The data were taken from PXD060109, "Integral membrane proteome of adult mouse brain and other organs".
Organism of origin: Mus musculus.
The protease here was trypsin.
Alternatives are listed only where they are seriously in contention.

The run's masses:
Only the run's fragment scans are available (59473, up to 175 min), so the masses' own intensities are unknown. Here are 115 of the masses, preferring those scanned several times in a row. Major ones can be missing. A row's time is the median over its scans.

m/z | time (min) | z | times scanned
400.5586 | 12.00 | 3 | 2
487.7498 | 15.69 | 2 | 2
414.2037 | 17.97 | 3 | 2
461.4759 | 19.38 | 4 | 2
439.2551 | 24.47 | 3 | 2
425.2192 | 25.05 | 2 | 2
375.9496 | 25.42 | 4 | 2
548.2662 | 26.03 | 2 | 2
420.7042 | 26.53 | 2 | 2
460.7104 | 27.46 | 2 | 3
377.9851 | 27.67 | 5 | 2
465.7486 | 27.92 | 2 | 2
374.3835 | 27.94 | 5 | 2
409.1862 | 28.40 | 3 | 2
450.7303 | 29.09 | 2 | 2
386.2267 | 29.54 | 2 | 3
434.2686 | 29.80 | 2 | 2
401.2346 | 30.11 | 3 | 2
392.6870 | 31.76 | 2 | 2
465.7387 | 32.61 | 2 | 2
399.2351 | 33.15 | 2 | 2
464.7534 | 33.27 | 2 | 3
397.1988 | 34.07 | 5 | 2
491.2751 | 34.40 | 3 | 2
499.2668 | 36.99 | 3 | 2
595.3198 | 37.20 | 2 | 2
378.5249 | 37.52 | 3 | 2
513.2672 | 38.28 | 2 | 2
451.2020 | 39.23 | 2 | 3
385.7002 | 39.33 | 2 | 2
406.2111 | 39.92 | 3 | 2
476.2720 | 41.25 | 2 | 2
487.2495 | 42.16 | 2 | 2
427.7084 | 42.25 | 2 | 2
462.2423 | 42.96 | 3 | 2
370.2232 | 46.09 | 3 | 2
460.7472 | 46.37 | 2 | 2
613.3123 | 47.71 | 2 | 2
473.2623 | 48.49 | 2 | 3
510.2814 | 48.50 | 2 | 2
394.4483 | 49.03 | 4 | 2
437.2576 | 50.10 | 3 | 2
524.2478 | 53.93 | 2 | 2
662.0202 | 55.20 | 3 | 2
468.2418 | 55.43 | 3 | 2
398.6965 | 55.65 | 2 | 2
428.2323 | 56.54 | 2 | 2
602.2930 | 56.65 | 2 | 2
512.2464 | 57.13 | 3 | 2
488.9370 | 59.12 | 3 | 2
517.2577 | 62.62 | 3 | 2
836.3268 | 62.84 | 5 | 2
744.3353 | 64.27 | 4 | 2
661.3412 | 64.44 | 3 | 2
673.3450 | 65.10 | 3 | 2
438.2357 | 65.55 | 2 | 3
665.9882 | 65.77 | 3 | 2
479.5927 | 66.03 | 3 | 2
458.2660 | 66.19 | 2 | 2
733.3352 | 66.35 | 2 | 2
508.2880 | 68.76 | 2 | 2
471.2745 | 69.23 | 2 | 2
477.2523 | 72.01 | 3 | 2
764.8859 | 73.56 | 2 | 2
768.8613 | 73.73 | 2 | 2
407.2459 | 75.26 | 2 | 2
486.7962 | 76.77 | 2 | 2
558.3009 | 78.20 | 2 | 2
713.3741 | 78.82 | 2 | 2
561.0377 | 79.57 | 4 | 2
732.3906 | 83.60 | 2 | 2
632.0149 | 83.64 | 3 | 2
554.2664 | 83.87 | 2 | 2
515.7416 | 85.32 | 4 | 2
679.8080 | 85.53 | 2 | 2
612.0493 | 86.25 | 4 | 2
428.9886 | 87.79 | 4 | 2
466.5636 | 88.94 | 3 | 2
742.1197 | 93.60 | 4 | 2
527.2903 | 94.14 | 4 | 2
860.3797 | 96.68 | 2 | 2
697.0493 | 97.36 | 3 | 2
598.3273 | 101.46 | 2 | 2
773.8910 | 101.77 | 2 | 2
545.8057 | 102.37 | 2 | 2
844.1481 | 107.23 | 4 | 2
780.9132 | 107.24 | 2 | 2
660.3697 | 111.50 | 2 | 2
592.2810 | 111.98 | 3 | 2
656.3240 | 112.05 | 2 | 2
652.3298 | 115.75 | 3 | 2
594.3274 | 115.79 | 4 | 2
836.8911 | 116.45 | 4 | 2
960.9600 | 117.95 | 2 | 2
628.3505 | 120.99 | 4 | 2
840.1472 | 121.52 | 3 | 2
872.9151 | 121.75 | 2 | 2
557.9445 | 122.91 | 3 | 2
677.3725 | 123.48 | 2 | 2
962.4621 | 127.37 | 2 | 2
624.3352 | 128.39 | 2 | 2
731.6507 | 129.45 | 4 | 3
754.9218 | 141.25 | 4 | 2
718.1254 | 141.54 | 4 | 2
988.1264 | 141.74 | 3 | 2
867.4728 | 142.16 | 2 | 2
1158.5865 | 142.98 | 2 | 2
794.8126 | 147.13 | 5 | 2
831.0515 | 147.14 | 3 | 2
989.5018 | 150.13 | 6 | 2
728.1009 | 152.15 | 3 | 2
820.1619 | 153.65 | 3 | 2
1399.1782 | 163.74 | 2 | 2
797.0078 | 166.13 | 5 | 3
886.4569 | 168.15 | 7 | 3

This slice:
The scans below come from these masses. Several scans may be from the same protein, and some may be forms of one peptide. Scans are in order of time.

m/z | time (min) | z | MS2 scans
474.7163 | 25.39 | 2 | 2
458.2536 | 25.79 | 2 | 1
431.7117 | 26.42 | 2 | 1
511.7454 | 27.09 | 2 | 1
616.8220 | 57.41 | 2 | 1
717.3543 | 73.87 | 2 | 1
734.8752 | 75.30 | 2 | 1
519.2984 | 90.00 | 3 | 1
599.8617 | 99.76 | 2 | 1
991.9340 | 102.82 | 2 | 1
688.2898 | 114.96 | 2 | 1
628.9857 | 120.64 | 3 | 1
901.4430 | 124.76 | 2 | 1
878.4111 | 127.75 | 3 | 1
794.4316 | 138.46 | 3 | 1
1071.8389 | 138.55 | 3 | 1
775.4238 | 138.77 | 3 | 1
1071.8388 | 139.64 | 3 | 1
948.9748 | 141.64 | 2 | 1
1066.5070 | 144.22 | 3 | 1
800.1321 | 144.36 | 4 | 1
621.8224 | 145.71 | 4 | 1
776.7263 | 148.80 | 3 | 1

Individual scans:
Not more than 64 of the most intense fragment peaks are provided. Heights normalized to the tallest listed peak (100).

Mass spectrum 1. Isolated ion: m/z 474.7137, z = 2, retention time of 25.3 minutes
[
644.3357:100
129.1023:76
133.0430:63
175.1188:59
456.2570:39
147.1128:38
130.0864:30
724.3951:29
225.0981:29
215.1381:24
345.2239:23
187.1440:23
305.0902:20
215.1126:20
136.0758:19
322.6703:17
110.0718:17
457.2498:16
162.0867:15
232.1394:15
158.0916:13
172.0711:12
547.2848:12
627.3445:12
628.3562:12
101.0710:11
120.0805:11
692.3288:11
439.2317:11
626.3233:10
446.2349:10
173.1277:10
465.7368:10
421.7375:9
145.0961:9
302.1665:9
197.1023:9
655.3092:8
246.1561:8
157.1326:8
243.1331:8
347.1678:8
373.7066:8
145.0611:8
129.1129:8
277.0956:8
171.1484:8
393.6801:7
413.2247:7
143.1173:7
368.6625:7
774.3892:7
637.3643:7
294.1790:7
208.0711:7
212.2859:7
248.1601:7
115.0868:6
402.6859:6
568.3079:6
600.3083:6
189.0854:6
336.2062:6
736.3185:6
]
Assigned peaks: {"175.12": "y1 +R", "347.17": "y3 +GD", "446.23": "y4 +V", "547.28": "y5 +T", "644.34": "y6 +P", "322.67": "y6++", "402.69": "y7++ +C(+57.02)", "145.06": "b2 +SG", "305.09": "b3 +C(+57.02)", "158.09": "y1-NH3", "626.32": "y6-H2O", "393.68": "y7-H2O++", "277.10": "a3", "129.11": "R immonium", "133.04": "C(cam) immonium"}
Peptide matches:
* SGC(+57.02)PTVGDR, probability 99%
From: Alpha-1,6-mannosylglycoprotein 6-beta-N-acetylglucosaminyltransferase A (Mgat5, Q8R4G6)

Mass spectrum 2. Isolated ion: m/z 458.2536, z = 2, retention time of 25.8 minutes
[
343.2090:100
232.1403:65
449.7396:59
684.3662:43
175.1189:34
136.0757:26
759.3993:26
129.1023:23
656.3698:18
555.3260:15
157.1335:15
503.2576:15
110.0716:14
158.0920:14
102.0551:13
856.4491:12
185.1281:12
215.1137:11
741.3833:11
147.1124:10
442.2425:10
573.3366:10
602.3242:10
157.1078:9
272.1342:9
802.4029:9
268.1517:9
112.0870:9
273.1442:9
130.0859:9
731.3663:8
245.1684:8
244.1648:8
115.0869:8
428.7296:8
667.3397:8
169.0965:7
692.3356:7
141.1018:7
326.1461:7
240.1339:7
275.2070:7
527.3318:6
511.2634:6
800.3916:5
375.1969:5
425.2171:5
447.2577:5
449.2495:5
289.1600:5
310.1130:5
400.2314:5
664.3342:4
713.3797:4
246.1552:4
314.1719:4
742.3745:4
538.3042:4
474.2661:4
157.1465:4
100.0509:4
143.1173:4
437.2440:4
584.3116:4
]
Assigned peaks: {"175.12": "y1 +R", "232.14": "y2 +G", "474.27": "y4 +LE", "573.34": "y5 +V", "759.40": "y7 +GE", "442.24": "b4", "555.33": "b5 +L", "684.37": "b6 +E", "741.38": "b7 +G", "157.11": "y1-H2O", "158.09": "y1-NH3", "215.11": "y2-NH3", "742.37": "y7-NH3", "326.15": "b3-NH3", "425.22": "b4-NH3", "538.30": "b5-NH3", "667.34": "b6-NH3", "527.33": "a5", "656.37": "a6", "449.25": "parent-H2O++", "449.74": "parent-NH3++", "102.06": "E immonium", "112.09": "R-NH3 immonium"}
Peptide matches:
* RGEVLEGR, probability 99%
From: 2-oxoglutarate and iron-dependent oxygenase domain-containing protein 3 (Ogfod3, Q9D136)

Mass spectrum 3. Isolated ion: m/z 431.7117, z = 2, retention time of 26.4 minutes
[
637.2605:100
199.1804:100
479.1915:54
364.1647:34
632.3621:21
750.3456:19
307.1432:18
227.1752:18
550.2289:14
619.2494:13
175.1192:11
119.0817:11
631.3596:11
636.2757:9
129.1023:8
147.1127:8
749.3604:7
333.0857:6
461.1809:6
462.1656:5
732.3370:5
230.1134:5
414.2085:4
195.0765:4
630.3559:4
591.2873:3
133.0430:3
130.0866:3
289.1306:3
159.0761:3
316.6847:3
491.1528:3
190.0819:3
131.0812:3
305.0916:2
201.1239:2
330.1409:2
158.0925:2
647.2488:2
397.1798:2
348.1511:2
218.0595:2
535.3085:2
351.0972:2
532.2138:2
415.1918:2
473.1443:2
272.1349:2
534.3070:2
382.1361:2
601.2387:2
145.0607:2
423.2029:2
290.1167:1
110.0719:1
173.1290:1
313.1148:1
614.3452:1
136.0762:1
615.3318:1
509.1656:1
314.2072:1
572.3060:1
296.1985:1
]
Assigned peaks: {"175.12": "y1 +R", "591.29": "y5", "272.13": "b2 +RD", "158.09": "y1-NH3", "423.20": "parent-NH3++"}
Peptide matches:
* RDPGFDR, probability 60%
* another sequence or form, probability 40%
From: Phosphatidylinositol 4-kinase type 2-alpha (Pi4k2a, Q2TBE6), if the peptide is right

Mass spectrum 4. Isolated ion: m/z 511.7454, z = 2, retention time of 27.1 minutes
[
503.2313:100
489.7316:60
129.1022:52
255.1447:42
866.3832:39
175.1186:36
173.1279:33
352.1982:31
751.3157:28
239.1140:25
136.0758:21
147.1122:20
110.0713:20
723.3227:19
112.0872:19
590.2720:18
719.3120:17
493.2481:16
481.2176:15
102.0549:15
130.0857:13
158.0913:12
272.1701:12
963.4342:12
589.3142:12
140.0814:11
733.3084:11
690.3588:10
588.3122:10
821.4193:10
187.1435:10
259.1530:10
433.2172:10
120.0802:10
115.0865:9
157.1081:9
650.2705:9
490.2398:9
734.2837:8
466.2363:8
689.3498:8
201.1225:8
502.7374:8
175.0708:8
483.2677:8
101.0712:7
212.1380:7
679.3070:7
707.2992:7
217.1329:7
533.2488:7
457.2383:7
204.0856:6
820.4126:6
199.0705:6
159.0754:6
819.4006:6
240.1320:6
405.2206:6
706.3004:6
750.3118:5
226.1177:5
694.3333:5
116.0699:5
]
Assigned peaks: {"175.12": "y1 +R", "272.17": "y2 +P", "533.25": "y4 +C(+57.02)T", "590.27": "y5 +G", "719.31": "y6 +E", "866.38": "y7 +F", "433.22": "b3 +RFE", "490.24": "b4 +G", "650.27": "b5 +C(+57.02)", "751.32": "b6 +T", "157.11": "y1-H2O", "158.09": "y1-NH3", "255.14": "y2-NH3", "733.31": "b6-H2O", "734.28": "b6-NH3", "405.22": "a3", "723.32": "a6", "502.74": "parent-H2O++", "503.23": "parent-NH3++", "102.05": "E immonium", "112.09": "R-NH3 immonium", "120.08": "F immonium"}
Peptide matches:
* RFEGC(+57.02)TPR, probability 99%
From: 2-oxoglutarate and iron-dependent oxygenase domain-containing protein 3 (Ogfod3, Q9D136)

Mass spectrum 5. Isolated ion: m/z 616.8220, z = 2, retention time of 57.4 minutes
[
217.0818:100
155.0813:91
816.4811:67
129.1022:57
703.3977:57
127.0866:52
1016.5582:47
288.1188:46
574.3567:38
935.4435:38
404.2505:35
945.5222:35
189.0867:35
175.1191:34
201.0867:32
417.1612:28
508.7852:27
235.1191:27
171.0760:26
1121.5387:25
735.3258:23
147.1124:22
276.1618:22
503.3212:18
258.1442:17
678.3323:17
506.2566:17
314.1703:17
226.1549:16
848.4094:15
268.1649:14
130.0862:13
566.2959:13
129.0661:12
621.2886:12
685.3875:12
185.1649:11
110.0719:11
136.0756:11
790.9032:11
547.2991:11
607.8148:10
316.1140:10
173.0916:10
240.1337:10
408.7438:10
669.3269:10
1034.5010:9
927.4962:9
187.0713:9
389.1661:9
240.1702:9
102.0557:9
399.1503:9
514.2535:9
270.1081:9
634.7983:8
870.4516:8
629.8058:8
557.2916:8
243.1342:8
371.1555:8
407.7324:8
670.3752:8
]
Assigned peaks: {"147.11": "y1 +K", "503.32": "y4 +EKV", "574.36": "y5 +A", "703.40": "y6 +E", "816.48": "y7 +I", "408.74": "y7++", "1016.56": "y9 +EA", "508.79": "y9++", "217.08": "b2 +ES", "417.16": "b4 +EA", "129.10": "y1-H2O", "130.09": "y1-NH3", "685.39": "y6-H2O", "399.15": "b4-H2O", "102.06": "a1", "189.09": "a2", "389.17": "a4", "607.81": "parent-H2O++", "270.11": "int. SEA-H2O", "288.12": "int. SEA", "314.17": "int. EAI"}
Peptide matches:
* ESEAIEAEKVK, probability 75%
* another sequence or form, probability 25%

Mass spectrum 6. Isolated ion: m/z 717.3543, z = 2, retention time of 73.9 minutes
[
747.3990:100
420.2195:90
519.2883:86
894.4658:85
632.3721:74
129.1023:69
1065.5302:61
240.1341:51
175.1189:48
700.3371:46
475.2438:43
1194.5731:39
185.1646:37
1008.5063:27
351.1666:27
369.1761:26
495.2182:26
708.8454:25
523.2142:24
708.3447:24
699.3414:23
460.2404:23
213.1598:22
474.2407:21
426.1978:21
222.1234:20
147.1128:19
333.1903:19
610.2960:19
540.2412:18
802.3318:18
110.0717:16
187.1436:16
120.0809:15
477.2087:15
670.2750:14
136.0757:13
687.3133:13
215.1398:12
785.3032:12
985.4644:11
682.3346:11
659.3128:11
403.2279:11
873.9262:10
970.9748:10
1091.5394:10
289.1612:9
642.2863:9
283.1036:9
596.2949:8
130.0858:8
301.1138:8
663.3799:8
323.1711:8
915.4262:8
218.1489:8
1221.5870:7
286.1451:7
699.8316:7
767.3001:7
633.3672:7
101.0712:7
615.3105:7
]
Assigned peaks: {"175.12": "y1 +R", "333.19": "y3 +GT", "420.22": "y4 +S", "519.29": "y5 +V", "632.37": "y6 +I", "747.40": "y7 +D", "894.47": "y8 +F", "1008.51": "y9 +N", "1065.53": "y10 +G", "1194.57": "y11 +E", "240.13": "b2 +(-17.03)-QK", "369.18": "b3 +E", "426.20": "b4 +G", "540.24": "b5 +N", "687.31": "b6 +F", "802.33": "b7 +D", "915.43": "b8 +I", "222.12": "b2-H2O", "351.17": "b3-H2O", "523.21": "b5-NH3", "785.30": "b7-NH3", "659.31": "a6", "708.34": "parent-H2O++", "708.85": "parent-NH3++", "185.16": "int. IV-CO", "213.16": "int. IV", "283.10": "int. EGN-H2O", "301.11": "int. EGN", "101.07": "Q immonium", "120.08": "F immonium"}
Peptide matches:
* (-17.03)-QKEGNFDIVSGTR, probability 99%
From: Dolichol-phosphate mannosyltransferase subunit 1 (Dpm1, O70152)

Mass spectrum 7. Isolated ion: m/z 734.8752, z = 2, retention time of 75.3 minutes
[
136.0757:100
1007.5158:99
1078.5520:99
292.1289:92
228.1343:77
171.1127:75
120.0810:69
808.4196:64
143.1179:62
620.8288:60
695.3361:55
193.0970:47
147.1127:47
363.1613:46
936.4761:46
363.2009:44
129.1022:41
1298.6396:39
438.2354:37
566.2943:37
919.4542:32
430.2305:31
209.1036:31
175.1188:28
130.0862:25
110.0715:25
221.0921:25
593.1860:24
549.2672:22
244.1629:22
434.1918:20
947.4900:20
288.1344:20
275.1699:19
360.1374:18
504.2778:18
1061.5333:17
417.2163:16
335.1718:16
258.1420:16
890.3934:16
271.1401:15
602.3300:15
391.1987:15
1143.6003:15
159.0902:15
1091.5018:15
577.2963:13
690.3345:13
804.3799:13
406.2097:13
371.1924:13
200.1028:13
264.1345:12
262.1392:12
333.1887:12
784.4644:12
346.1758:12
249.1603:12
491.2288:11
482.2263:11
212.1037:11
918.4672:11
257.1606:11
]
Assigned peaks: {"147.11": "y1 +K", "275.17": "y2 +Q", "438.24": "y3 +Y", "566.29": "y4 +Q", "695.34": "y5 +E", "808.42": "y6 +L", "936.48": "y7 +Q", "1007.52": "y8 +A", "1078.55": "y9 +A", "1298.64": "y11 +GY", "171.11": "b2 +VA", "228.13": "b3 +G", "391.20": "b4 +Y", "129.10": "y1-H2O", "130.09": "y1-NH3", "257.16": "y2-H2O", "258.14": "y2-NH3", "549.27": "y4-NH3", "918.47": "y7-H2O", "919.45": "y7-NH3", "1061.53": "y9-NH3", "143.12": "a2", "363.20": "a4", "193.10": "int. GY-CO", "200.10": "int. AQ", "221.09": "int. GY", "264.13": "int. QY-CO", "271.14": "int. AAQ", "292.13": "int. QY", "371.19": "int. QLE", "136.08": "Y immonium"}
Peptide matches:
* VAGYAAQLEQYQK, probability 99%
From: Alpha-soluble NSF attachment protein (Napa, Q9DB05)

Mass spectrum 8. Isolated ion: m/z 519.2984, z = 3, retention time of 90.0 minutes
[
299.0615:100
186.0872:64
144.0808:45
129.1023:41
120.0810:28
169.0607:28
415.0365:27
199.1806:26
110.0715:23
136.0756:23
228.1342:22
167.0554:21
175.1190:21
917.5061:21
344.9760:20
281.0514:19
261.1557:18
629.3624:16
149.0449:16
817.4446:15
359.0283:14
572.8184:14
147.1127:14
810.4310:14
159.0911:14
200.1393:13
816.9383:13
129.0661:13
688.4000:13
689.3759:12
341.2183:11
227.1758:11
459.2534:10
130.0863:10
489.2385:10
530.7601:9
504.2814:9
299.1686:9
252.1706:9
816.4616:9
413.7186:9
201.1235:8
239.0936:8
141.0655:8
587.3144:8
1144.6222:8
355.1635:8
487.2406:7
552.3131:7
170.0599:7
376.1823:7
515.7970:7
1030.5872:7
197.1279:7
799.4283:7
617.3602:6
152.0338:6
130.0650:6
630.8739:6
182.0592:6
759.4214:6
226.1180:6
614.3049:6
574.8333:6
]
Assigned peaks: {"147.11": "y1 +K", "261.16": "y2 +N", "376.18": "y3 +D", "504.28": "y4 +K", "617.36": "y5 +L", "688.40": "y6 +A", "816.46": "y7 +Q", "917.51": "y8 +T", "459.25": "y8++", "1030.59": "y9 +L", "515.80": "y9++", "1144.62": "y10 +N", "572.82": "y10++", "629.36": "y11++ +L", "186.09": "b2 +GQ", "299.17": "b3 +I", "129.10": "y1-H2O", "130.09": "y1-NH3", "799.43": "y7-NH3", "169.06": "b2-NH3", "341.22": "int. ILN"}
Peptide matches:
* GQILNLTQALKDNK, probability 99%
From: Phosphatidylinositol 4-kinase type 2-alpha (Pi4k2a, Q2TBE6)

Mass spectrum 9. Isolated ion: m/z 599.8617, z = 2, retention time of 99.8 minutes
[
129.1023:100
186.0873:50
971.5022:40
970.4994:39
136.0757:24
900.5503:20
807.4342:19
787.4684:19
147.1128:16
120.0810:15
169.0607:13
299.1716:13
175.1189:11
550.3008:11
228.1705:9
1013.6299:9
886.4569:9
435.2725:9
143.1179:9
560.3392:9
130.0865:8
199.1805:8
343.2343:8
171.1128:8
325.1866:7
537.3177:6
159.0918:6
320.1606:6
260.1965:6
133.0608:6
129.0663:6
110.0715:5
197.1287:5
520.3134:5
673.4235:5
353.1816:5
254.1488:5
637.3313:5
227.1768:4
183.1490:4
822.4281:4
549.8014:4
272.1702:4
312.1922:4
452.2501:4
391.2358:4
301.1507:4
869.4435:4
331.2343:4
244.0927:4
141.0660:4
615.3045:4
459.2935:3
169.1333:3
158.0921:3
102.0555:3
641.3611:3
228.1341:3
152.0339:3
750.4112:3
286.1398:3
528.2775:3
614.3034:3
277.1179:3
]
Relative to scan 8, the neutral mass is about 357.16 Da lighter. Recurring here: scan 8's b2, b3 and y1. Shifted by that mass: scan 8's y5 to 260.20 (y2 here), y6 to 331.23 (y3 here), y7 to 459.29 (y4 here), y8 to 560.34 (y5 here), y9 to 673.42 (y6 here).
Assigned peaks: {"147.11": "y1 +K", "260.20": "y2 +L", "331.23": "y3 +A", "459.29": "y4 +Q", "560.34": "y5 +T", "673.42": "y6 +L", "787.47": "y7 +N", "900.55": "y8 +L", "1013.63": "y9 +I", "186.09": "b2 +GQ", "299.17": "b3 +I", "129.10": "y1-H2O", "130.09": "y1-NH3", "169.06": "b2-NH3", "158.09": "a2", "301.15": "int. TQA"}
Peptide matches:
* GQILNLTQALK, probability 99%
From: Phosphatidylinositol 4-kinase type 2-alpha (Pi4k2a, Q2TBE6)
Looks chimeric with: VKYGLSDLFR/2 at m/z 599.33, with y1 175.12, b2 228.17, b3 391.24, y3 435.27, y4 550.30, y5 637.33, y6 750.41, y7 807.43, y8 970.50

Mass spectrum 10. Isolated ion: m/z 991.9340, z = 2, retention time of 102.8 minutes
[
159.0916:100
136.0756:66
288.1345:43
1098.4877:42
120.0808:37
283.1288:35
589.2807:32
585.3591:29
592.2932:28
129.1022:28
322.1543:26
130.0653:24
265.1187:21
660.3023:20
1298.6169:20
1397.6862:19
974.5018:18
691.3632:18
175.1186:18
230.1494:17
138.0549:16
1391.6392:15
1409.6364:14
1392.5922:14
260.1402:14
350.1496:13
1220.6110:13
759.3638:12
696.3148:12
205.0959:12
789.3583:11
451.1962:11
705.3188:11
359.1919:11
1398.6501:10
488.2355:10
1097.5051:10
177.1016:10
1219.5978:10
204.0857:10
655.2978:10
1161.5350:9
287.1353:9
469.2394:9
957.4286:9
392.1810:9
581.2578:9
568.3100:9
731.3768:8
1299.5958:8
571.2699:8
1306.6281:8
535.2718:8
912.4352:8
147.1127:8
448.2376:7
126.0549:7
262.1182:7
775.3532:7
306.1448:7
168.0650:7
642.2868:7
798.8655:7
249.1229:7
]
Assigned peaks: no ion series assigned
Peptide matches: not identified

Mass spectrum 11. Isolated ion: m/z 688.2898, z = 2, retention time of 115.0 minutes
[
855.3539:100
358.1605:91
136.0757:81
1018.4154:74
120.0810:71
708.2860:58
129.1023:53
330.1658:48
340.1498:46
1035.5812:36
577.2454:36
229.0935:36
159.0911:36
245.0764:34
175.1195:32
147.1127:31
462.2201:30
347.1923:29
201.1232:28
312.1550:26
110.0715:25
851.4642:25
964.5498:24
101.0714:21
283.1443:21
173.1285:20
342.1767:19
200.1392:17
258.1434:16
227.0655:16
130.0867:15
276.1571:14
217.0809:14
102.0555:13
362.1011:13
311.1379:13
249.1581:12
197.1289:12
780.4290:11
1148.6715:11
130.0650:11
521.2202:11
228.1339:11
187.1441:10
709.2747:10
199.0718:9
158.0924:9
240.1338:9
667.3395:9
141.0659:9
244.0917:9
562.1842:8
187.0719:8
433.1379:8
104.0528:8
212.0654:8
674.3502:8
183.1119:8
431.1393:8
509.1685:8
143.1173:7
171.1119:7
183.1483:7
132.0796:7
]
Assigned peaks: {"147.11": "y1 +K", "276.16": "y2 +E", "347.19": "y3 +A", "462.22": "y4 +D", "577.25": "y5 +D", "708.29": "y6 +M", "855.35": "y7 +F", "1018.42": "y8 +Y", "245.08": "b2 +(+27.99)-DT", "358.16": "b3 +L", "521.22": "b4 +Y", "129.10": "y1-H2O", "130.09": "y1-NH3", "258.14": "y2-H2O", "227.07": "b2-H2O", "340.15": "b3-H2O", "217.08": "a2", "330.17": "a3", "187.07": "int. DA", "283.14": "int. YF-CO", "311.14": "int. YF", "362.10": "int. MDD", "431.14": "int. DDAE", "433.14": "int. MDDA", "509.17": "int. FMDD", "102.06": "E immonium", "104.05": "M immonium", "120.08": "F immonium", "136.08": "Y immonium"}
Peptide matches:
* (+27.99)-DTLYFMDDAEK, probability 85%
* another sequence or form, probability 15%
From: Long-chain fatty acid transport protein 2 (Slc27a2, O35488)

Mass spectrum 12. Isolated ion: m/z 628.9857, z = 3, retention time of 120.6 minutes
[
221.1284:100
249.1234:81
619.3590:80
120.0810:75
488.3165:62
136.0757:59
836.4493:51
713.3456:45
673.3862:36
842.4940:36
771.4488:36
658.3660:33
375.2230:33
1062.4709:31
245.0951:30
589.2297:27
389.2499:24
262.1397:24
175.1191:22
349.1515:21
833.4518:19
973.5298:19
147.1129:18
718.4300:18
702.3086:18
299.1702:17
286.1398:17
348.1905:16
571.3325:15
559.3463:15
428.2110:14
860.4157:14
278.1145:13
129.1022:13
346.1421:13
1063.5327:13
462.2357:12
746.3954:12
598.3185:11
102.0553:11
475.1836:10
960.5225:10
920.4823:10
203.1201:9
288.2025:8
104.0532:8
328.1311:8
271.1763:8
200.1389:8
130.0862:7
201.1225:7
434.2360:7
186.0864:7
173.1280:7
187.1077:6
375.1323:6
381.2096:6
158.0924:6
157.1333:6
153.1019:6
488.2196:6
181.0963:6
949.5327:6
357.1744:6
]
Assigned peaks: {"147.11": "y1 +K", "262.14": "y2 +D", "375.22": "y3 +I", "559.35": "y5 +AI", "673.39": "y6 +N", "836.45": "y7 +Y", "949.53": "y8 +I", "249.12": "b2 +TF", "348.19": "b3 +V", "129.10": "y1-H2O", "130.09": "y1-NH3", "221.13": "a2", "158.09": "int. NA-CO", "186.09": "int. NA", "245.10": "int. PM(+15.99)", "278.11": "int. YN", "299.17": "int. NAI", "328.13": "int. PM(+15.99)T-H2O", "346.14": "int. PM(+15.99)T", "349.15": "int. YNA", "357.17": "int. ENI", "462.24": "int. IYNA", "475.18": "int. PM(+15.99)TE", "589.23": "int. PM(+15.99)TEN", "702.31": "int. PM(+15.99)TENI", "102.06": "E immonium", "104.05": "M immonium", "120.08": "F immonium", "136.08": "Y immonium"}
Peptide matches:
* TFVPM(+15.99)TENIYNAIIDK, probability 99%
From: Long-chain fatty acid transport protein 2 (Slc27a2, O35488)
Looks chimeric with: GDIMAISPWIR/2 at m/z 629.83, with y1 175.12, b3 286.14, y2 288.20, b5 488.22, y4 571.33, y5 658.37, y6 771.45, y8 973.53

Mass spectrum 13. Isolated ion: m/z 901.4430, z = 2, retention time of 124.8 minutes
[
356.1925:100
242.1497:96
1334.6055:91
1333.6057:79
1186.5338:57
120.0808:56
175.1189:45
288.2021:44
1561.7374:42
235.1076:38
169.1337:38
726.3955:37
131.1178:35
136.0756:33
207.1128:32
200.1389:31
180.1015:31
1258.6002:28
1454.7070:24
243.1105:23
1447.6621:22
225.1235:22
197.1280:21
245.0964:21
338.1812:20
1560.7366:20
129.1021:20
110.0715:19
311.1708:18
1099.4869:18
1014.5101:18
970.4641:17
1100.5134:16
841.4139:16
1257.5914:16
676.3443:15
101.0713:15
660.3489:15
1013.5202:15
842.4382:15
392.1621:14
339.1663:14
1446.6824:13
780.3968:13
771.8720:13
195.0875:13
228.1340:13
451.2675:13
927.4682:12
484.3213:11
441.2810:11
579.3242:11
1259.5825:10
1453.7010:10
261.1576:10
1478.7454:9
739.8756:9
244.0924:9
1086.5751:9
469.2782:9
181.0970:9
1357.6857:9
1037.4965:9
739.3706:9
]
Assigned peaks: {"175.12": "y1 +R", "338.18": "y2 +Y", "451.27": "y3 +L", "579.32": "y4 +Q", "726.40": "y5 +F", "841.41": "y6 +D", "970.46": "y7 +E", "1186.53": "y9 +SE", "1333.61": "y10 +F", "1446.68": "y11 +I", "1560.74": "y12 +N", "242.15": "b2 +IQ", "356.19": "b3 +N", "469.28": "b4 +I", "771.87": "y12-H2O++", "225.12": "b2-NH3", "339.17": "b3-NH3", "1334.61": "b11-NH3", "1447.66": "b12-NH3", "441.28": "a4", "200.14": "int. NI-CO", "207.11": "int. FS-CO", "228.13": "int. NI", "235.11": "int. FS", "243.11": "int. QN", "261.16": "int. IF", "101.07": "Q immonium", "120.08": "F immonium", "136.08": "Y immonium"}
Peptide matches:
* IQNIFSEEDFQLYR, probability 99%
From: 2-oxoglutarate and iron-dependent oxygenase domain-containing protein 3 (Ogfod3, Q9D136)

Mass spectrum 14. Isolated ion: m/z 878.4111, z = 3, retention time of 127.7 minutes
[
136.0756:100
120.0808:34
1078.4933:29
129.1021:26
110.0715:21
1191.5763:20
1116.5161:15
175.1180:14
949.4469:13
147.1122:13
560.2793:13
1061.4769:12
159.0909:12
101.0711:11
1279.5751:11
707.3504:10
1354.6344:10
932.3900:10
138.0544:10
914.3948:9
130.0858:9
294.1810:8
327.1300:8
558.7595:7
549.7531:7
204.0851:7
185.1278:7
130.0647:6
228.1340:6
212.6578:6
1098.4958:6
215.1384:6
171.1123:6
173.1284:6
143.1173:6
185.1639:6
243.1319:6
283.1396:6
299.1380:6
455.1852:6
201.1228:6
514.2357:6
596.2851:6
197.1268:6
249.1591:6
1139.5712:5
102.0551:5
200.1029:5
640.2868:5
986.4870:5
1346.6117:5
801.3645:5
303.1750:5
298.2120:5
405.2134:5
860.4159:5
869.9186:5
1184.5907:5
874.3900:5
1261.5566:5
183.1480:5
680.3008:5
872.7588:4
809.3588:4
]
Assigned peaks: {"147.11": "y1 +K", "294.18": "y2 +F", "560.28": "y4 +HE", "707.35": "y5 +F", "949.45": "y7 +NQ", "1078.49": "y8 +E", "1191.58": "y9 +I", "596.29": "y9++", "1354.63": "y10 +Y", "932.39": "b9", "1116.52": "b11 +LA", "558.76": "b11++", "1279.58": "b12 +Y", "640.29": "b12++", "129.10": "y1-H2O", "130.09": "y1-NH3", "405.21": "y3-H2O", "1061.48": "y8-NH3", "327.13": "b4-H2O", "455.19": "b5-H2O", "514.24": "b10-H2O++", "1098.50": "b11-H2O", "549.75": "b11-H2O++", "1261.56": "b12-H2O", "102.06": "a1", "173.13": "int. SL-CO", "185.13": "int. LA", "201.12": "int. SL", "215.14": "int. IE-CO", "243.13": "int. IE", "101.07": "Q immonium", "110.07": "H immonium", "120.08": "F immonium", "136.08": "Y immonium"}
Peptide matches:
* EAGSQKDESLAYYIENQFHEFK, probability 90%
From: Transferrin receptor protein 1 (Tfrc, Q62351)

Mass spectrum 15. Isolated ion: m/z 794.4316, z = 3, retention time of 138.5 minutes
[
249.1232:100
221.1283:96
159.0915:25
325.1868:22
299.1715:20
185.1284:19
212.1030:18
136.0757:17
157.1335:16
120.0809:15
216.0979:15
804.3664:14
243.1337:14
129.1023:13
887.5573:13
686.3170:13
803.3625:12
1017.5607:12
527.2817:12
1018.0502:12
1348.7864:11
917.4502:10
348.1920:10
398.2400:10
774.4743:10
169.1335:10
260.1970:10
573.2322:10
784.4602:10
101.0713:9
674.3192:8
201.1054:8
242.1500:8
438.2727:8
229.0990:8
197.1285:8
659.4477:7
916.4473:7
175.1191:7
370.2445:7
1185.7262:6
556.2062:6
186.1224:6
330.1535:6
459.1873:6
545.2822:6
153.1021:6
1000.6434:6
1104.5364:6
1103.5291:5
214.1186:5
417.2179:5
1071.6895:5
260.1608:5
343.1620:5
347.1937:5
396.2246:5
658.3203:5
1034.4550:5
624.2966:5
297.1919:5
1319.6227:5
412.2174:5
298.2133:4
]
Assigned peaks: {"260.20": "y2 +KL", "659.45": "y5 +K(+57.02)TL", "774.47": "y6 +D", "887.56": "y7 +I", "1000.64": "y8 +I", "1071.69": "y9 +A", "1185.73": "y10 +N", "1348.79": "y11 +Y", "1017.56": "y17++", "249.12": "b2 +TF", "348.19": "b3 +V", "221.13": "a2", "157.13": "int. AI-CO", "169.13": "int. VP-CO", "185.13": "int. AI", "197.13": "int. VP", "201.11": "int. PM-CO", "229.10": "int. PM", "298.21": "int. AII", "299.17": "int. NAI", "573.23": "int. PMTEN", "686.32": "int. PMTENI", "120.08": "F immonium", "136.08": "Y immonium"}
Peptide matches:
* TFVPMTENIYNAIIDK(+57.02)TLKL, probability 65%
* another sequence or form, probability 35%
From: Long-chain fatty acid transport protein 2 (Slc27a2, O35488), if the peptide is right

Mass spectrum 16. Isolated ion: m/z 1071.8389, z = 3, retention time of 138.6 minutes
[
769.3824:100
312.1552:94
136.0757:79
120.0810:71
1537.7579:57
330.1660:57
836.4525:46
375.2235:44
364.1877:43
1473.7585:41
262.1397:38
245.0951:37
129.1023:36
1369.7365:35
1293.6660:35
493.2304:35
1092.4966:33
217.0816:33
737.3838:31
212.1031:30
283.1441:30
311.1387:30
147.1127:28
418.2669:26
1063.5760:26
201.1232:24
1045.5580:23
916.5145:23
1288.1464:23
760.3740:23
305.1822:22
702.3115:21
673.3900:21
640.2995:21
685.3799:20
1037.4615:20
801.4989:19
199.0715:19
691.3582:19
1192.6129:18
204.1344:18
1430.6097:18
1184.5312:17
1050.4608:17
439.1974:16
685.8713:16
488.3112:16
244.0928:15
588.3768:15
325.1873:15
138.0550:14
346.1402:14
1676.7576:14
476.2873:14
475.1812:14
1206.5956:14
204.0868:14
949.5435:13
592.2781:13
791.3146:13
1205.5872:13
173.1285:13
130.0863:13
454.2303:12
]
Against scan 12, the neutral mass is about 1328.56 Da heavier. The peaks in common include scan 12's y1, y2, y3, y6, y7 and y8. Shifted by that mass: scan 12's b3 to 1676.76 (b14 here).
Assigned peaks: {"147.11": "y1 +K", "262.14": "y2 +D", "375.22": "y3 +I", "488.31": "y4 +I", "673.39": "y6 +NA", "836.45": "y7 +Y", "949.54": "y8 +I", "1063.58": "y9 +N", "1192.61": "y10 +E", "1293.67": "y11 +T", "1537.76": "y13 +PM(+15.99)", "769.38": "y13++", "217.08": "b2 +DT", "330.17": "b3 +L", "493.23": "b4 +Y", "640.30": "b5 +F", "1430.61": "b12", "1676.76": "b14 +FV", "129.10": "y1-H2O", "130.09": "y1-NH3", "1045.56": "y9-H2O", "1473.76": "y13-CH4SO", "737.38": "y13-CH4SO++", "760.37": "y13-H2O++", "199.07": "b2-H2O", "312.16": "b3-H2O", "244.09": "int. EN", "245.10": "int. PM(+15.99)", "283.14": "int. YF-CO", "311.14": "int. YF", "346.14": "int. PM(+15.99)T", "476.29": "int. KTFV", "702.31": "int. PM(+15.99)TENI", "120.08": "F immonium", "136.08": "Y immonium"}
Peptide matches:
* DTLYFMDDAEKTFVPM(+15.99)TENIYNAIIDK, probability 99%
From: Long-chain fatty acid transport protein 2 (Slc27a2, O35488)

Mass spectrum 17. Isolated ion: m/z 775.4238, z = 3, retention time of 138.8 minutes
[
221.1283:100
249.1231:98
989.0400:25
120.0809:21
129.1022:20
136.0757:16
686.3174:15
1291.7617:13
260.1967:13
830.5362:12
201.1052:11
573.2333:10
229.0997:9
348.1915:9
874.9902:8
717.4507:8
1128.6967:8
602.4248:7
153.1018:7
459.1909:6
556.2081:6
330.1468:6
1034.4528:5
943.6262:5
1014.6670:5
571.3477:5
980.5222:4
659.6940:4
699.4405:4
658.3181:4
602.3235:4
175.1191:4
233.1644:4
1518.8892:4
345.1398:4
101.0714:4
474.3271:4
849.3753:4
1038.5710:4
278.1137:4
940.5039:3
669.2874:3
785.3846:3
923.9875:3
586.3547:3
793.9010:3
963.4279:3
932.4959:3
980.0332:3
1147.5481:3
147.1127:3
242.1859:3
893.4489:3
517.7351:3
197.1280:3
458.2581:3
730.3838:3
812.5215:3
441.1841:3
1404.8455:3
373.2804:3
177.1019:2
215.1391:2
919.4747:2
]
Assigned peaks: {"260.20": "y2 +KL", "373.28": "y3 +L", "474.33": "y4 +T", "602.42": "y5 +K", "717.45": "y6 +D", "830.54": "y7 +I", "943.63": "y8 +I", "1128.70": "y10 +NA", "1291.76": "y11 +Y", "1404.85": "y12 +I", "1518.89": "y13 +N", "874.99": "y15++ +TE", "989.04": "y17++ +PM", "659.69": "y17+++", "1038.57": "y18++ +V", "249.12": "b2 +TF", "348.19": "b3 +V", "242.19": "y2-H2O", "699.44": "y6-H2O", "812.52": "y7-H2O", "980.03": "y17-H2O++", "980.52": "y17-NH3++", "221.13": "a2", "197.13": "int. VP", "201.11": "int. PM-CO", "215.14": "int. TL", "229.10": "int. PM", "278.11": "int. YN", "330.15": "int. PMT", "345.14": "int. TEN", "458.26": "int. IDKT", "459.19": "int. PMTE", "573.23": "int. PMTEN", "686.32": "int. PMTENI", "120.08": "F immonium", "136.08": "Y immonium"}
Peptide matches:
* TFVPMTENIYNAIIDKTLKL, probability 99%
From: Long-chain fatty acid transport protein 2 (Slc27a2, O35488)

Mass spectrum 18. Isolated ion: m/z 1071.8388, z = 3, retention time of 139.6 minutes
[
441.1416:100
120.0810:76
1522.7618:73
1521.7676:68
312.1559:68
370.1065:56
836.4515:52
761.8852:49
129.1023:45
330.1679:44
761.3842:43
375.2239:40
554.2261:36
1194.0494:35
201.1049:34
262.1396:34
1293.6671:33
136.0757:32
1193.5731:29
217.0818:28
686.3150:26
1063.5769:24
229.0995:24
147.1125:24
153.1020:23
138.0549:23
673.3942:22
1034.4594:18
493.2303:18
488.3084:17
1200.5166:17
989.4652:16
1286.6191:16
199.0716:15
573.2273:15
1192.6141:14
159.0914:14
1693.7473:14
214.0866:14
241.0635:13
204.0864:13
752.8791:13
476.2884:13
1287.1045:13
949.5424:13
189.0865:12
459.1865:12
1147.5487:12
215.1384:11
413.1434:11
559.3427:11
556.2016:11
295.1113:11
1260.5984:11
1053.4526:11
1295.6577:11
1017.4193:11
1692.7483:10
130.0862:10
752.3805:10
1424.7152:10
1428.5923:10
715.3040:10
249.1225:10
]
Same precursor as scan 16. A modification may sit on another residue here, which would move the fragments between the two sites. Shared peaks include scan 16's y3, y4, y6, y7, y8, y9, y10 and y11.
Assigned peaks: {"147.11": "y1 +K", "262.14": "y2 +D", "375.22": "y3 +I", "488.31": "y4 +I", "559.34": "y5 +A", "673.39": "y6 +N", "836.45": "y7 +Y", "949.54": "y8 +I", "1063.58": "y9 +N", "1192.61": "y10 +E", "1293.67": "y11 +T", "1424.72": "y12 +M", "1521.77": "y13 +P", "761.38": "y13++", "217.08": "b2 +DT", "330.17": "b3 +L", "493.23": "b4 +Y", "1692.75": "b14", "129.10": "y1-H2O", "130.09": "y1-NH3", "752.38": "y13-H2O++", "752.88": "y13-NH3++", "199.07": "b2-H2O", "312.16": "b3-H2O", "1428.59": "b12-H2O", "189.09": "a2", "201.10": "int. PM-CO", "215.14": "int. TL", "229.10": "int. PM", "249.12": "int. TF", "295.11": "int. FM(+15.99)", "476.29": "int. KTFV", "686.32": "int. PMTENI", "120.08": "F immonium", "136.08": "Y immonium", "761.89": "y13++ iso1", "1522.76": "y13 iso1", "1693.75": "b14 iso1"}
Peptide matches:
* DTLYFM(+15.99)DDAEKTFVPMTENIYNAIIDK, probability 99%
From: Long-chain fatty acid transport protein 2 (Slc27a2, O35488)

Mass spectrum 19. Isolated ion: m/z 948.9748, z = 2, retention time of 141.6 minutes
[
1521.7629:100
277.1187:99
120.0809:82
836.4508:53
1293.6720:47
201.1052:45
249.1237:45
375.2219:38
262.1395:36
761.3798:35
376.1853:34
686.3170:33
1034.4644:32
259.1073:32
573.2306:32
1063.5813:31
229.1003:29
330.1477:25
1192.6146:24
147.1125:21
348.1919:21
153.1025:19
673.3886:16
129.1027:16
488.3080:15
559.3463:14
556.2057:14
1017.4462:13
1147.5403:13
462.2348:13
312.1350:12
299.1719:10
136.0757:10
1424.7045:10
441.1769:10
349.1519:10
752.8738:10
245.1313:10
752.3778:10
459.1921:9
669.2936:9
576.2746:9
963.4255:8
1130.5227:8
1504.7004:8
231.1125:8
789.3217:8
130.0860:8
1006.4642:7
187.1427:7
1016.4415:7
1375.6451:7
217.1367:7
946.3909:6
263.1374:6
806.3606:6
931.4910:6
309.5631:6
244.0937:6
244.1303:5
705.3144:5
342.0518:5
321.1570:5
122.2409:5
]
Against scan 12, this peptide measures about 12.00 Da heavier. Shared peaks include scan 12's y1, y2, y3, y5, y6 and y7.
Assigned peaks: {"147.11": "y1 +K", "262.14": "y2 +D", "375.22": "y3 +I", "488.31": "y4 +I", "559.35": "y5 +A", "673.39": "y6 +N", "836.45": "y7 +Y", "1063.58": "y9 +NI", "1192.61": "y10 +E", "1293.67": "y11 +T", "1424.70": "y12 +M", "1521.76": "y13 +P", "761.38": "y13++", "277.12": "b2 +(+27.99)-TF", "376.19": "b3 +V", "705.31": "b6 +PMT", "129.10": "y1-H2O", "130.09": "y1-NH3", "244.13": "y2-H2O", "752.38": "y13-H2O++", "752.87": "y13-NH3++", "259.11": "b2-H2O", "1504.70": "b13-H2O", "249.12": "a2", "348.19": "a3", "201.11": "int. PM-CO", "229.10": "int. PM", "244.09": "int. EN", "299.17": "int. NAI", "312.14": "int. PMT-H2O", "330.15": "int. PMT", "349.15": "int. YNA", "459.19": "int. PMTE", "462.23": "int. IYNA", "573.23": "int. PMTEN", "686.32": "int. PMTENI", "120.08": "F immonium", "136.08": "Y immonium"}
Peptide matches:
* (+27.99)-TFVPMTENIYNAIIDK, probability 75%
* T(+27.99)FVPMTENIYNAIIDK, probability 5%
* another sequence or form, probability 20%
Too few site-determining ions to place the modification firmly.
From: Long-chain fatty acid transport protein 2 (Slc27a2, O35488)

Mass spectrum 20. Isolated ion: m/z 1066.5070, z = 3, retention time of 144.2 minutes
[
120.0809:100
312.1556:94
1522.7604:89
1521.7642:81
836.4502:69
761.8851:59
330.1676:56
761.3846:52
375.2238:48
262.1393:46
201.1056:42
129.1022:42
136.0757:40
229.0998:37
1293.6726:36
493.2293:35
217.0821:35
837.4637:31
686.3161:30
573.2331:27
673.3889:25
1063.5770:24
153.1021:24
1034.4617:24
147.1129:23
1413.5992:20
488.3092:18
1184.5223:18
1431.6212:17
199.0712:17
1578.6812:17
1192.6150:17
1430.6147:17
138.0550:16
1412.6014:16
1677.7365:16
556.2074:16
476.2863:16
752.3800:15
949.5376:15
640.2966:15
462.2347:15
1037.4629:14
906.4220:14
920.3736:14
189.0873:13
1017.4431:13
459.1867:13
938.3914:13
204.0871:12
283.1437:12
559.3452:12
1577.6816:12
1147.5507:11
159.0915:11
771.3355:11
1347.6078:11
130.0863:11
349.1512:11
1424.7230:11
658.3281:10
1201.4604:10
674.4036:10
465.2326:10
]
Against scan 18, this peptide measures about 16.00 Da lighter. The peaks in common include scan 18's y6, y7, y8, y9, y10, y11, y13 and y13++.
Assigned peaks: {"147.11": "y1 +K", "262.14": "y2 +D", "375.22": "y3 +I", "488.31": "y4 +I", "559.35": "y5 +A", "673.39": "y6 +N", "836.45": "y7 +Y", "949.54": "y8 +I", "1063.58": "y9 +N", "1192.62": "y10 +E", "1293.67": "y11 +T", "1521.76": "y13 +PM", "761.38": "y13++", "217.08": "b2 +DT", "330.17": "b3 +L", "493.23": "b4 +Y", "640.30": "b5 +F", "771.34": "b6 +M", "1201.46": "b10", "1430.61": "b12 +KT", "1577.68": "b13 +F", "129.10": "y1-H2O", "130.09": "y1-NH3", "752.38": "y13-H2O++", "199.07": "b2-H2O", "312.16": "b3-H2O", "1412.60": "b12-H2O", "1413.60": "b12-NH3", "189.09": "a2", "465.23": "a4", "201.11": "int. PM-CO", "229.10": "int. PM", "349.15": "int. YNA", "462.23": "int. IYNA", "476.29": "int. KTFV", "573.23": "int. PMTEN", "686.32": "int. PMTENI", "120.08": "F immonium", "136.08": "Y immonium", "761.89": "y13++ iso1", "1431.62": "b12 iso1", "1522.76": "y13 iso1", "1578.68": "b13 iso1"}
Peptide matches:
* DTLYFMDDAEKTFVPMTENIYNAIIDK, probability 99%
From: Long-chain fatty acid transport protein 2 (Slc27a2, O35488)

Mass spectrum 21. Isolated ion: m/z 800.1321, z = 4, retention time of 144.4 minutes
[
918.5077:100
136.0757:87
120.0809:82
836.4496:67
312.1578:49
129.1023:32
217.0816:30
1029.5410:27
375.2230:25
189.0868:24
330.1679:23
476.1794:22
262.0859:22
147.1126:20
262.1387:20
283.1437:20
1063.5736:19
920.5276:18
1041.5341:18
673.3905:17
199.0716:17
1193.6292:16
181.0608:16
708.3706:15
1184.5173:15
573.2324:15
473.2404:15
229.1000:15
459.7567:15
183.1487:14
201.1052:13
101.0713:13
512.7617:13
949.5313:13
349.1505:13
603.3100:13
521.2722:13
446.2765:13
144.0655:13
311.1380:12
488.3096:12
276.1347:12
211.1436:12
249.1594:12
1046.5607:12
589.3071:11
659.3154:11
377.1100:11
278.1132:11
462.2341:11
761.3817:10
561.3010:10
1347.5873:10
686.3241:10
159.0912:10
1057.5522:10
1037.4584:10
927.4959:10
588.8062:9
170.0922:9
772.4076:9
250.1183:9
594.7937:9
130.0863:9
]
The same neutral mass as scan 20, in a different charge state and at about the same time. Shared peaks include scan 20's y2, y3, y4, y6, y7, y8, y9 and y13++.
Assigned peaks: {"147.11": "y1 +K", "262.14": "y2 +D", "375.22": "y3 +I", "488.31": "y4 +I", "673.39": "y6 +NA", "836.45": "y7 +Y", "949.53": "y8 +I", "1063.57": "y9 +N", "761.38": "y13++", "217.08": "b2 +DT", "330.17": "b3 +L", "129.10": "y1-H2O", "130.09": "y1-NH3", "1046.56": "y9-NH3", "199.07": "b2-H2O", "312.16": "b3-H2O", "189.09": "a2", "201.11": "int. PM-CO", "229.10": "int. PM", "250.12": "int. YN-CO", "278.11": "int. YN", "283.14": "int. YF-CO", "311.14": "int. YF", "349.15": "int. YNA", "462.23": "int. IYNA", "573.23": "int. PMTEN", "120.08": "F immonium", "136.08": "Y immonium"}
Peptide matches:
* DTLYFMDDAEKTFVPMTENIYNAIIDK, probability 90%
From: Long-chain fatty acid transport protein 2 (Slc27a2, O35488)
Looks chimeric with: NM(+15.99)DVKPLLNYFQPLFDWLK/3 at m/z 799.75, with b2 262.09, b3 377.11, y3 446.28, b4 476.18, y4 561.30, y5 708.37, y7 918.51, b8 927.50, b9 1041.53, y9 1193.63

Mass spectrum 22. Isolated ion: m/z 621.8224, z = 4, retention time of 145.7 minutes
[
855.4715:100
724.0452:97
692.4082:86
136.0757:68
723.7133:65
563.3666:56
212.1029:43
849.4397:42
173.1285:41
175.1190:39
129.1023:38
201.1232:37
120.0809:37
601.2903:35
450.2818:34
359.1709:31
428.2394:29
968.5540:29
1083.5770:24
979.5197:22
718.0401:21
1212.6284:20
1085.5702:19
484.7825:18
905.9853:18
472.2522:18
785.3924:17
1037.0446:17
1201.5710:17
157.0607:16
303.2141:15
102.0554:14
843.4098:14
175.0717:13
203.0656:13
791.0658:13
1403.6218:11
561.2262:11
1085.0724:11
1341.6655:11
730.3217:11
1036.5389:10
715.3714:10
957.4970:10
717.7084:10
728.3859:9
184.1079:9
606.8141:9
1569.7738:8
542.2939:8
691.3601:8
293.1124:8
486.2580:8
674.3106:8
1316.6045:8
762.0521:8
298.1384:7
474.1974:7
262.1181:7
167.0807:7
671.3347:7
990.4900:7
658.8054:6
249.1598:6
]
Assigned peaks: {"175.12": "y1 +R", "303.21": "y2 +K", "450.28": "y3 +F", "563.37": "y4 +L", "692.41": "y5 +E", "855.47": "y6 +Y", "428.24": "y6++", "968.55": "y7 +L", "484.78": "y7++", "1083.58": "y8 +D", "542.29": "y8++", "1212.63": "y9 +E", "606.81": "y9++", "1341.67": "y10 +E", "671.33": "y10++", "1569.77": "y12 +DL", "785.39": "y12++", "849.44": "y13++ +K", "905.99": "y14++ +I", "979.52": "y15++ +F", "1036.54": "y16++ +N", "691.36": "y16+++", "1085.07": "y17++ +P", "723.71": "y17+++", "762.05": "y18+++ +D", "791.07": "y19+++ +S", "201.12": "b2 +IS", "674.31": "b6", "298.14": "b3-H2O", "173.13": "a2", "175.07": "int. SD-CO", "184.11": "int. PN-CO", "203.07": "int. SD", "212.10": "int. PN", "262.12": "int. NF", "293.11": "int. YE", "359.17": "int. PNF", "472.25": "int. PNFI", "474.20": "int. DPNF", "486.26": "int. KDLE", "715.37": "int. PNFIKD", "102.06": "E immonium", "120.08": "F immonium", "136.08": "Y immonium", "724.05": "y17+++ iso1", "1037.04": "y16++ iso1", "1085.57": "y17++ iso1"}
Peptide matches:
* ISDPNFIKDLEEDLYELFKR, probability 99%
From: Phosphatidylinositol 4-kinase type 2-alpha (Pi4k2a, Q2TBE6)

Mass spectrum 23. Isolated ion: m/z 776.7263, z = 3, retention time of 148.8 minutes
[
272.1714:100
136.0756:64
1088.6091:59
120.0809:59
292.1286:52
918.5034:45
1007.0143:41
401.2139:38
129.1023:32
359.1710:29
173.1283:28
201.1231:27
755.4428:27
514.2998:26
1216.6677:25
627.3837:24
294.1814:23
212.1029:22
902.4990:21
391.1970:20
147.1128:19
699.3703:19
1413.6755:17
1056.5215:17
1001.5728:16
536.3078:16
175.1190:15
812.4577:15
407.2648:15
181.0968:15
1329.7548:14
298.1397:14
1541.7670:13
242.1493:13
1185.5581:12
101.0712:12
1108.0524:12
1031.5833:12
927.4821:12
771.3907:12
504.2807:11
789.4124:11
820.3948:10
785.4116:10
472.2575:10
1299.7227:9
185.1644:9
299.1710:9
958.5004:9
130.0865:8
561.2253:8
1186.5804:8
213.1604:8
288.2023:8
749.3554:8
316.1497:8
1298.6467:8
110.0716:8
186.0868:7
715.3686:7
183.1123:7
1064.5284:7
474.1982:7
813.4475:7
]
Against scan 22, this peptide measures about 156.10 Da lighter. The peaks in common include scan 22's b2. Shifted by that mass: that scan's y2 to 147.11 (y1 here), y3 to 294.18 (y2 here), y4 to 407.26 (y3 here), y5 to 536.31 (y4 here), y6 to 699.37 (y5 here).
Assigned peaks: {"147.11": "y1 +K", "294.18": "y2 +F", "407.26": "y3 +L", "536.31": "y4 +E", "699.37": "y5 +Y", "812.46": "y6 +L", "927.48": "y7 +D", "1056.52": "y8 +E", "1185.56": "y9 +E", "1298.65": "y10 +L", "1413.68": "y11 +D", "1541.77": "y12 +K", "771.39": "y12++", "1007.01": "y16++", "1064.53": "y17++ +D", "1108.05": "y18++ +S", "201.12": "b2 +IS", "316.15": "b3 +D", "129.10": "y1-H2O", "130.09": "y1-NH3", "183.11": "b2-H2O", "298.14": "b3-H2O", "173.13": "a2", "359.17": "int. PNF", "472.26": "int. PNFI", "474.20": "int. DPNF", "120.08": "F immonium", "136.08": "Y immonium"}
Peptide matches:
* ISDPNFIKDLEEDLYELFK, probability 99%
From: Phosphatidylinositol 4-kinase type 2-alpha (Pi4k2a, Q2TBE6)
Looks chimeric with: YQVLLDGLVLQGLYQLLEPR/3 at m/z 777.44, with y1 175.12, y2 272.17, b2 292.13, b3 391.20, y3 401.21, b4 504.28, y4 514.30, y5 627.38, y6 755.44, b7 789.41, b8 902.50, y7 918.50, b9 1001.57, y8 1031.58, y9 1088.61, y10 1216.67, b12 1299.72, y11 1329.75

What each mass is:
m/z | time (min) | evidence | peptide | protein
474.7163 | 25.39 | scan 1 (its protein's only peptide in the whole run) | SGC(+57.02)PTVGDR | Mgat5 (rests on one peptide)
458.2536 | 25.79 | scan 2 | RGEVLEGR | Ogfod3
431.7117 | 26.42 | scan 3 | RDPGFDR (uncertain) | Pi4k2a, if the peptide is right
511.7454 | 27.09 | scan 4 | RFEGC(+57.02)TPR | Ogfod3
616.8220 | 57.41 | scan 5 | ESEAIEAEKVK (uncertain) | -
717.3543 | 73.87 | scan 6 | (-17.03)-QKEGNFDIVSGTR | Dpm1
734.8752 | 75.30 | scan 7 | VAGYAAQLEQYQK | Napa
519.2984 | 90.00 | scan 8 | GQILNLTQALKDNK | Pi4k2a
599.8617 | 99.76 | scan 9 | GQILNLTQALK | Pi4k2a
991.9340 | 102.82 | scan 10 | unknown | -
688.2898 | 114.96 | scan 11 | (+27.99)-DTLYFMDDAEK | Slc27a2
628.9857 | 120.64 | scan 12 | TFVPM(+15.99)TENIYNAIIDK | Slc27a2
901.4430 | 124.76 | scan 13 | IQNIFSEEDFQLYR | Ogfod3
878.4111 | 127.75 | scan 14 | EAGSQKDESLAYYIENQFHEFK | Tfrc
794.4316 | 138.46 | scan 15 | TFVPMTENIYNAIIDK(+57.02)TLKL (uncertain) | Slc27a2, if the peptide is right
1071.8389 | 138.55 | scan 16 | DTLYFMDDAEKTFVPM(+15.99)TENIYNAIIDK | Slc27a2
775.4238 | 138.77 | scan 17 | TFVPMTENIYNAIIDKTLKL | Slc27a2
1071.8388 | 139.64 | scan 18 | DTLYFM(+15.99)DDAEKTFVPMTENIYNAIIDK | Slc27a2
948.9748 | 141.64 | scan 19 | (+27.99)-TFVPMTENIYNAIIDK (site uncertain) | Slc27a2
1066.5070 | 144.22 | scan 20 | DTLYFMDDAEKTFVPMTENIYNAIIDK | Slc27a2
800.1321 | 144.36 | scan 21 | DTLYFMDDAEKTFVPMTENIYNAIIDK | Slc27a2
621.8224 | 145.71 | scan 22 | ISDPNFIKDLEEDLYELFKR | Pi4k2a
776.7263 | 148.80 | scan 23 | ISDPNFIKDLEEDLYELFK | Pi4k2a

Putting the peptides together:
- Scans 2, 4 and 13: 3 peptides of 2-oxoglutarate and iron-dependent oxygenase domain-containing protein 3 (Ogfod3, Q9D136). These scans cover residues 73-80, 95-102 and 165-178 of its 315 residues.
- Scans 8, 9, 22 and 23: 4 peptides of Phosphatidylinositol 4-kinase type 2-alpha (Pi4k2a, Q2TBE6). These scans cover residues 388-407 and 425-438 of its 479 residues. Scan 3 may belong here too.
- Scans 11, 12, 16, 17, 18, 19, 20 and 21: 4 peptides of Long-chain fatty acid transport protein 2 (Slc27a2, O35488). These scans cover residues 590-620 of its 620 residues. Scan 15 may belong here too.